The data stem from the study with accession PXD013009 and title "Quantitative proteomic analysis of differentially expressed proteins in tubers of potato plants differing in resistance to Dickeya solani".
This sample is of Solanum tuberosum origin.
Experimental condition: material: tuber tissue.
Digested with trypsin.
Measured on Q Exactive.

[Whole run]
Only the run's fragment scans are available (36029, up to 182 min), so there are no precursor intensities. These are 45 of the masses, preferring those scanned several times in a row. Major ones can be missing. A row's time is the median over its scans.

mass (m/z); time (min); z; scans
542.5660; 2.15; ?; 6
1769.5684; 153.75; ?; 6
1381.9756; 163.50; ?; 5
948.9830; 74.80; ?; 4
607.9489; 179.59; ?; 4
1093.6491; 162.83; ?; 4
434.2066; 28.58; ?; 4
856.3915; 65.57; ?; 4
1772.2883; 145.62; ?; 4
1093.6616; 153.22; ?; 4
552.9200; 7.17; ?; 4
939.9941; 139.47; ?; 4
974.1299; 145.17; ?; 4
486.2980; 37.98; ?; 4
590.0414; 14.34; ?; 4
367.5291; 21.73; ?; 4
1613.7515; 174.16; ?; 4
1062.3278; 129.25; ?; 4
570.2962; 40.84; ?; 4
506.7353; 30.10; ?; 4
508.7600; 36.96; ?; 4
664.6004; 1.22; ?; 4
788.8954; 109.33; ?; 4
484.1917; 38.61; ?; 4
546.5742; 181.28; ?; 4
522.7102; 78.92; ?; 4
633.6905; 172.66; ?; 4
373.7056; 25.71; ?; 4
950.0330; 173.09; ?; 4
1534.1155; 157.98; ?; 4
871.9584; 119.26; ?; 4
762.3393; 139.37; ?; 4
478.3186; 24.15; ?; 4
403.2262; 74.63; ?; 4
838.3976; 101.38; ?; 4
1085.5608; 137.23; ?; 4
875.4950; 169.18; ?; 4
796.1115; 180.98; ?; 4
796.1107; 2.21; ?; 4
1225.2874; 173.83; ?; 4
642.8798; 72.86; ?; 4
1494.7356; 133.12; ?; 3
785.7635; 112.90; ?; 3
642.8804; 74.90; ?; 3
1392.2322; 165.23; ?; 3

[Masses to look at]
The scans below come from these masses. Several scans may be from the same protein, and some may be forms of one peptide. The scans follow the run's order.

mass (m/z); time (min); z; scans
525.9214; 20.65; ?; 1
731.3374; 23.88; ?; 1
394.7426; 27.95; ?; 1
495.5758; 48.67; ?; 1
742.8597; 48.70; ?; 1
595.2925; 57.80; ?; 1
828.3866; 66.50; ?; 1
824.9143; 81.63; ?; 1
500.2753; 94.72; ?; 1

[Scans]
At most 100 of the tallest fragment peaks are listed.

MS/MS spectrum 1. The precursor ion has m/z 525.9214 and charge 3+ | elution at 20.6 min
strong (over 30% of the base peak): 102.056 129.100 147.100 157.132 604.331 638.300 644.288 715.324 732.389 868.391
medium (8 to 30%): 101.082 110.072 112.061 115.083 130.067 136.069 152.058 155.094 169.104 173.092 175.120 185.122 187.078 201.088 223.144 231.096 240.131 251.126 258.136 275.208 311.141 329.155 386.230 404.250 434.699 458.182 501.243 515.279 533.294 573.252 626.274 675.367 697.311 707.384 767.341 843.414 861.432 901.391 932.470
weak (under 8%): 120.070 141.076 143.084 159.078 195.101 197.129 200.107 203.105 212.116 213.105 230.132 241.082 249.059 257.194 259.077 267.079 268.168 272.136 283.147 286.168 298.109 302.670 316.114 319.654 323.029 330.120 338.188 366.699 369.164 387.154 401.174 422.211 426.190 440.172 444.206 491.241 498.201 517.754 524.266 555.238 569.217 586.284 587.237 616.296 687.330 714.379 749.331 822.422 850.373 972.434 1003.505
Ranked matches:
  KEGEEAAEGAAEEKK (prob. 99%)
Source protein: a variant or close relative of 40S ribosomal protein S8 (KY290_006446, A0ABQ7WGZ6)
Peak assignments: 102.056 Imm-E, 240.131 b2-H2O, 275.208 y2, 302.670 y5²⁺, 316.114 int. EGE, 338.188 y6²⁺, 366.699 y7²⁺, 387.154 int. GEEA, 404.250 y3, 422.211 y8-H2O²⁺, 444.206 b4, 515.279 y4-H2O, 533.294 y4, 555.238 b5-H2O, 573.252 b5, 604.331 y5, 616.296 a6, 626.274 b6-H2O, 644.288 b6, 675.367 y6, 687.330 a7, 697.311 b7-H2O, 714.379 y7-H2O, 715.324 b7, 732.389 y7, 843.414 y8-H2O, 861.432 y8, 901.391 b9, 932.470 y9, 972.434 b10, 1003.505 y10

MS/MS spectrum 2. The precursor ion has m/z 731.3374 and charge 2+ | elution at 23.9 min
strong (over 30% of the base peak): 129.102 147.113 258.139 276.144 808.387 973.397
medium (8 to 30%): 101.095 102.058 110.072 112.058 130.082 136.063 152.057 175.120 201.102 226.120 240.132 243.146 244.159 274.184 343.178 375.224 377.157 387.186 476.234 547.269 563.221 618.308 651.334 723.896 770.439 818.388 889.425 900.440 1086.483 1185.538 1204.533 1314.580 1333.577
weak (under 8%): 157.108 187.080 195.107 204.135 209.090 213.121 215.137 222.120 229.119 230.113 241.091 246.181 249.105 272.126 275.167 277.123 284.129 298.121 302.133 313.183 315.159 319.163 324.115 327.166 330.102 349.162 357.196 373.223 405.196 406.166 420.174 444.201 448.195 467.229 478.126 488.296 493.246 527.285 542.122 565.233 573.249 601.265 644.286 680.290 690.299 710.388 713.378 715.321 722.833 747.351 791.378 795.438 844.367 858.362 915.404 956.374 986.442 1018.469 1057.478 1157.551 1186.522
Ranked matches:
  KEGEEAAEAAAEEK (prob. 99%)
Source protein: 40S ribosomal protein S8 (KY290_006446, A0ABQ7WGZ6)
Peak assignments: 129.102 y1-H2O, 147.113 y1, 240.132 b2-H2O, 272.126 int. EAA, 349.162 b7-H2O²⁺, 387.186 y3-H2O, 405.196 y3, 476.234 y4, 547.269 y5, 573.249 b5, 618.308 y6, 644.286 b6, 715.321 b7, 747.351 y7, 818.388 y8, 844.367 b8, 889.425 y9, 915.404 b9, 986.442 b10, 1018.469 y10, 1057.478 b11, 1186.522 b12, 1204.533 y12, 1333.577 y13

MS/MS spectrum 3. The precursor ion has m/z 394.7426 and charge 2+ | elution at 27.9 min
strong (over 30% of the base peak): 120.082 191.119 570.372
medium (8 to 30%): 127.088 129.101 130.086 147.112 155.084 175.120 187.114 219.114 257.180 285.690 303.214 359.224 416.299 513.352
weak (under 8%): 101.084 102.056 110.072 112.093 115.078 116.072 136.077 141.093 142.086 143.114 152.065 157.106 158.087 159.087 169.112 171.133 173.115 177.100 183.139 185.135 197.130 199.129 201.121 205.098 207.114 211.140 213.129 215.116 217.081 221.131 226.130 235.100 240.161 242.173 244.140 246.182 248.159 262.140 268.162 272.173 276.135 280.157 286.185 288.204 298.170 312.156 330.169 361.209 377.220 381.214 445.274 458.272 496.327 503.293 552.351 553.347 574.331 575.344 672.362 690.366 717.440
Ranked matches:
  AFGPIKR (prob. 99%)
Source protein: ER6 protein (LOC102582904, M1AZC5)
Peak assignments: 120.082 Imm-F, 127.088 int. GP-CO, 155.084 int. GP, 175.120 y1, 191.119 a2, 205.098 int. FG, 219.114 b2, 257.180 y4²⁺, 276.135 b3, 285.690 y5²⁺, 286.185 y2-NH3, 303.214 y2, 359.224 y6²⁺, 416.299 y3, 496.327 y4-NH3, 513.352 y4, 553.347 y5-NH3, 570.372 y5, 717.440 y6

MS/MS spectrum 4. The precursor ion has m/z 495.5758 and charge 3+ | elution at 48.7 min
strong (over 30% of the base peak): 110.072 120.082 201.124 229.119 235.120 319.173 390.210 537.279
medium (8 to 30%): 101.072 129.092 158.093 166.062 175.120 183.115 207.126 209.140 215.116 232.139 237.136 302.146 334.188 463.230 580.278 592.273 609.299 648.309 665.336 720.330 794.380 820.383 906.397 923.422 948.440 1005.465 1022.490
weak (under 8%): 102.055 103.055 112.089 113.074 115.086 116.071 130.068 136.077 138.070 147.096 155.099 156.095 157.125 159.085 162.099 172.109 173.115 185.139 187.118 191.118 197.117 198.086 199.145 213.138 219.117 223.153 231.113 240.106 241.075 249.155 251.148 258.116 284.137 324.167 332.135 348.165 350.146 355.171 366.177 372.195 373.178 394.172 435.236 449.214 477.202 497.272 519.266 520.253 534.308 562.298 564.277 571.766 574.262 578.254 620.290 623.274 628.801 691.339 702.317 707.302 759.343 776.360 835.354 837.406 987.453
Ranked matches:
  IDPHVEEQFASGR (prob. 99%)
Source protein: 40S ribosomal protein S8 (KY290_006446, A0ABQ7WGZ6)
Peak assignments: 101.072 Imm-Q, 102.055 Imm-E, 110.072 Imm-H, 120.082 Imm-F, 158.093 y1-NH3, 175.120 y1, 201.124 a2, 207.126 int. PH-CO, 209.140 int. HV-CO, 215.116 y2-NH3, 229.119 b2, 232.139 y2, 235.120 int. PH, 237.136 int. HV, 302.146 y3-NH3, 319.173 y3, 324.167 y6-H2O²⁺, 334.188 int. PHV, 348.165 int. HVE-H2O, 350.146 int. DPH, 366.177 int. HVE, 372.195 y4-H2O, 390.210 y4, 435.236 a4, 449.214 int. DPHV, 463.230 b4, 519.266 y5-H2O, 520.253 y5-NH3, 537.279 y5, 562.298 b5, 571.766 y10-NH3²⁺, 580.278 y10²⁺, 592.273 int. PHVEE, 620.290 y11-NH3²⁺, 628.801 y11²⁺, 648.309 y6-NH3, 665.336 y6, 691.339 b6, 720.330 int. PHVEEQ, 794.380 y7, 820.383 b7, 906.397 y8-NH3, 923.422 y8, 948.440 b8, 1005.465 y9-NH3, 1022.490 y9

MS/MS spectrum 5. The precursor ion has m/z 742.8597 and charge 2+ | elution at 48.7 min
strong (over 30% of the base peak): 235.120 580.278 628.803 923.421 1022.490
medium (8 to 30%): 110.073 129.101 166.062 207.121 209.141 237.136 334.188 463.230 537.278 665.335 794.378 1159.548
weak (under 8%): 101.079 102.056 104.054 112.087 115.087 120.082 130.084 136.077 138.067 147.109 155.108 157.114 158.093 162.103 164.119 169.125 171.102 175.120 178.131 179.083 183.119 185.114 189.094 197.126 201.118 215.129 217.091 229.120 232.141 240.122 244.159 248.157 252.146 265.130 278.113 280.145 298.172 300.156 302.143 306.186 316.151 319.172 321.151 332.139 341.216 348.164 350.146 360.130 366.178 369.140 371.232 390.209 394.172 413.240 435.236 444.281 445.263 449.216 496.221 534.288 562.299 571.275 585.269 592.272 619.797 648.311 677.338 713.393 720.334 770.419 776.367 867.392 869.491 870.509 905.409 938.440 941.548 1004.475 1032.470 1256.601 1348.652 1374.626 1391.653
The same neutral mass as scan 4, at another charge and at about the same time. Recurring here: scan 4's y4, y5, y6, y7, y8, y9, y10²⁺ and y11²⁺.
Ranked matches:
  IDPHVEEQFASGR (prob. 99%)
Source protein: 40S ribosomal protein S8 (KY290_006446, A0ABQ7WGZ6)
Peak assignments: 102.056 Imm-E, 110.073 Imm-H, 112.087 Imm-R-NH3, 120.082 Imm-F, 158.093 y1-NH3, 175.120 y1, 209.141 int. HV-CO, 229.120 b2, 232.141 y2, 235.120 int. PH, 237.136 int. HV, 302.143 y3-NH3, 319.172 y3, 334.188 int. PHV, 348.164 int. HVE-H2O, 350.146 int. DPH, 366.178 int. HVE, 390.209 y4, 435.236 a4, 449.216 int. DPHV, 463.230 b4, 537.278 y5, 562.299 b5, 571.275 y10-H2O²⁺, 580.278 y10²⁺, 592.272 int. PHVEE, 619.797 y11-H2O²⁺, 628.803 y11²⁺, 648.311 y6-NH3, 665.335 y6, 720.334 int. PHVEEQ, 776.367 y7-H2O, 794.378 y7, 905.409 y8-H2O, 923.421 y8, 1004.475 y9-H2O, 1022.490 y9, 1159.548 y10, 1256.601 y11

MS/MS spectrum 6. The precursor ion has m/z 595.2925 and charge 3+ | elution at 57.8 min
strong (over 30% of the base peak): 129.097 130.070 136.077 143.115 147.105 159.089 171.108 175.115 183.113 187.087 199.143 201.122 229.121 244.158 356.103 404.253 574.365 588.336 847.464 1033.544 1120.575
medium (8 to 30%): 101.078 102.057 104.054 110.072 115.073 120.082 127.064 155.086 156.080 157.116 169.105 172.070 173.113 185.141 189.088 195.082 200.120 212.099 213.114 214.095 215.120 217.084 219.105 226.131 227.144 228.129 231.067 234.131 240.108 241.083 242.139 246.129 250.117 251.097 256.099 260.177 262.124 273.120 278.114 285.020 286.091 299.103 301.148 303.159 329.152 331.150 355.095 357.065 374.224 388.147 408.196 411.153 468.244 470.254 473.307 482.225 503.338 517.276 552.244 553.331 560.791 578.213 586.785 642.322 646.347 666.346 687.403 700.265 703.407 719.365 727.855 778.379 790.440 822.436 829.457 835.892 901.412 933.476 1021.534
Ranked matches:
  LDTGNYSWGSEAVTRK (prob. 99%)
Source protein: 40S ribosomal protein S8 (KY290_006446, A0ABQ7WGZ6)
Peak assignments: 102.057 Imm-E, 136.077 Imm-Y, 159.089 Imm-W, 201.122 a2, 229.121 b2, 273.120 int. TGN, 388.147 int. DTGN, 517.276 y9²⁺, 560.791 y10²⁺, 574.365 y5, 642.322 y11²⁺, 703.407 y6, 727.855 y13²⁺, 778.379 y14²⁺, 790.440 y7, 829.457 y8-H2O, 835.892 y15²⁺, 847.464 y8, 1033.544 y9, 1120.575 y10

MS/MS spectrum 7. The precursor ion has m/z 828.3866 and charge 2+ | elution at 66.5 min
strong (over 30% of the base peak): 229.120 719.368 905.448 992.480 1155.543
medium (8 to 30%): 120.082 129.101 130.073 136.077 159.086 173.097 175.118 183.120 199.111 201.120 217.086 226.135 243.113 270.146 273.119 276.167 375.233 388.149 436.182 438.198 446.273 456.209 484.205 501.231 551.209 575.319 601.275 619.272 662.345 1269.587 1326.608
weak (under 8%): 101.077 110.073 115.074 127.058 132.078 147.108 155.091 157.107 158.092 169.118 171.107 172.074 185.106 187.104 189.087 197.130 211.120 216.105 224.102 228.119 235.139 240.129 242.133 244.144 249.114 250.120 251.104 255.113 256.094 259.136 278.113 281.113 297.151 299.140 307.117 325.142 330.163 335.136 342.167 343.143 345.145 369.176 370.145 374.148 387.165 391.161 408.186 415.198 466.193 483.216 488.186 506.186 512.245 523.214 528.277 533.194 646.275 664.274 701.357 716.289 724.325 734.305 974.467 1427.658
Against scan 6, this peptide measures about 128.10 Da lighter. The peaks in common include that scan's b2. Shifted by that mass: scan 6's y5 to 446.273 (y4 here), y6 to 575.319 (y5 here), y7 to 662.345 (y6 here), y8 to 719.368 (y7 here), y9 to 905.448 (y8 here).
Ranked matches:
  LDTGNYSWGSEAVTR (prob. 99%)
Source protein: 40S ribosomal protein S8 (KY290_006446, A0ABQ7WGZ6)
Peak assignments: 136.077 Imm-Y, 158.092 y1-NH3, 175.118 y1, 229.120 b2, 250.120 int. NY-CO, 251.104 int. YS, 273.119 int. TGN, 276.167 y2, 278.113 int. NY, 330.163 b3, 335.136 int. GNY, 369.176 b4-H2O, 375.233 y3, 388.149 int. DTGN, 436.182 int. TGNY, 446.273 y4, 483.216 b5-H2O, 484.205 b5-NH3, 501.231 b5, 575.319 y5, 662.345 y6, 701.357 y7-H2O, 719.368 y7, 734.305 b7-NH3, 905.448 y8, 974.467 y9-H2O, 992.480 y9, 1155.543 y10, 1269.587 y11, 1326.608 y12, 1427.658 y13

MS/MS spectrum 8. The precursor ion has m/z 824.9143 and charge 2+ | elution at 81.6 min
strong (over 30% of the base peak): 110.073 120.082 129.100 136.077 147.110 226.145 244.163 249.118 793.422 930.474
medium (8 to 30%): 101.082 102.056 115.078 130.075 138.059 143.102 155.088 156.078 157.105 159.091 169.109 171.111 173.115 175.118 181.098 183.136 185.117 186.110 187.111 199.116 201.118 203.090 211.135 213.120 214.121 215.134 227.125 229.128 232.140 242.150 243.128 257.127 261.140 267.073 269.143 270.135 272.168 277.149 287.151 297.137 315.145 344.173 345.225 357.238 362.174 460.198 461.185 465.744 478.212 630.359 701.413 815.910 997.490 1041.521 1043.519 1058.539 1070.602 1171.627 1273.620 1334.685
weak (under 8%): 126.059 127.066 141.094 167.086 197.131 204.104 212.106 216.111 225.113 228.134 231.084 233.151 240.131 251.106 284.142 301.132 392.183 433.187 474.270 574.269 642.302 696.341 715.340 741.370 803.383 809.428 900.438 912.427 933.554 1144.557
Ranked matches:
  QWYLQHYGVEIGR (prob. 99%)
Source protein: 40S ribosomal protein S8 (KY290_006446, A0ABQ7WGZ6)
Peak assignments: 102.056 Imm-E, 110.073 Imm-H, 136.077 Imm-Y, 159.091 Imm-W, 175.118 y1, 232.140 y2, 287.151 a2, 297.137 b2-H2O, 315.145 b2, 345.225 y3, 460.198 b3-H2O, 461.185 b3-NH3, 465.744 y8²⁺, 474.270 y4, 478.212 b3, 574.269 b4-NH3, 630.359 y6, 793.422 y7, 815.910 parent-H2O²⁺, 930.474 y8, 1041.521 y9-NH3, 1058.539 y9, 1171.627 y10, 1334.685 y11

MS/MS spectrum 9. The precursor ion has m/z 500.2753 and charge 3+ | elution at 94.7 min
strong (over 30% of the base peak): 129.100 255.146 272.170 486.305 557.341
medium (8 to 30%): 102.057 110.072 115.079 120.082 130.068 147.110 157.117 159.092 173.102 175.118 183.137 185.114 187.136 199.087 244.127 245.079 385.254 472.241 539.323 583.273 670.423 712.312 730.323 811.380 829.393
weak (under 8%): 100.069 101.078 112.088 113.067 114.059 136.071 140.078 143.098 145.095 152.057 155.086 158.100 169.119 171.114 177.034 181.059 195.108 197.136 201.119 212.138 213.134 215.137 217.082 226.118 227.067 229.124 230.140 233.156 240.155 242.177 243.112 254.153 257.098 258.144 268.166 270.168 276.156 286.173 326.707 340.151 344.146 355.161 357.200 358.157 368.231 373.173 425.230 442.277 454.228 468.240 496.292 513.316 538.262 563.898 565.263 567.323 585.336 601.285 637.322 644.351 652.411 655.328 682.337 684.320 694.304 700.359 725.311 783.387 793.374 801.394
Ranked matches:
  EDLKDEVLATIPR (prob. 99%)
Source protein: Core Histone H2A/H2B/H3 domain-containing protein (Q38HS7)
Peak assignments: 112.088 Imm-R-NH3, 175.118 y1, 215.137 int. TI, 217.082 a2, 227.067 b2-H2O, 244.127 int. KD, 245.079 b2, 255.146 y2-NH3, 268.166 int. LAT-H2O, 270.168 y5-H2O²⁺, 272.170 y2, 286.173 int. LAT, 326.707 y6-H2O²⁺, 340.151 b3-H2O, 344.146 int. DEV, 355.161 int. KDE-H2O, 358.157 b3, 368.231 y3-NH3, 373.173 int. KDE, 385.254 y3, 468.240 b4-H2O, 472.241 int. DLKD, 486.305 y4, 539.323 y5-H2O, 557.341 y5, 583.273 b5-H2O, 601.285 b5, 652.411 y6-H2O, 670.423 y6, 712.312 b6-H2O, 730.323 b6, 801.394 a7, 811.380 b7-H2O, 829.393 b7

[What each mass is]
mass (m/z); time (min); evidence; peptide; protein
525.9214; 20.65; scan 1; KEGEEAAEGAAEEKK; a variant or close relative of 40S ribosomal protein S8 (A0ABQ7WGZ6)
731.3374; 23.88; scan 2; KEGEEAAEAAAEEK; 40S ribosomal protein S8 (A0ABQ7WGZ6)
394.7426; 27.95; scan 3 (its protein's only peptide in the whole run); AFGPIKR; ER6 protein (M1AZC5) (rests on one peptide)
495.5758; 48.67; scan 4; IDPHVEEQFASGR; 40S ribosomal protein S8 (A0ABQ7WGZ6)
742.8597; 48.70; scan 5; IDPHVEEQFASGR; 40S ribosomal protein S8 (A0ABQ7WGZ6)
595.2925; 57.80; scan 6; LDTGNYSWGSEAVTRK; 40S ribosomal protein S8 (A0ABQ7WGZ6)
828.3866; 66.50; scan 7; LDTGNYSWGSEAVTR; 40S ribosomal protein S8 (A0ABQ7WGZ6)
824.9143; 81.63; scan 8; QWYLQHYGVEIGR; 40S ribosomal protein S8 (A0ABQ7WGZ6)
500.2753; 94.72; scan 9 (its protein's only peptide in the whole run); EDLKDEVLATIPR; Core Histone H2A/H2B/H3 domain-containing protein (Q38HS7) (rests on one peptide)

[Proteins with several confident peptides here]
- Scans 1, 2, 4, 5, 6, 7 and 8: 6 peptides of 40S ribosomal protein S8 (KY290_006446, A0ABQ7WGZ6) or of its close relatives.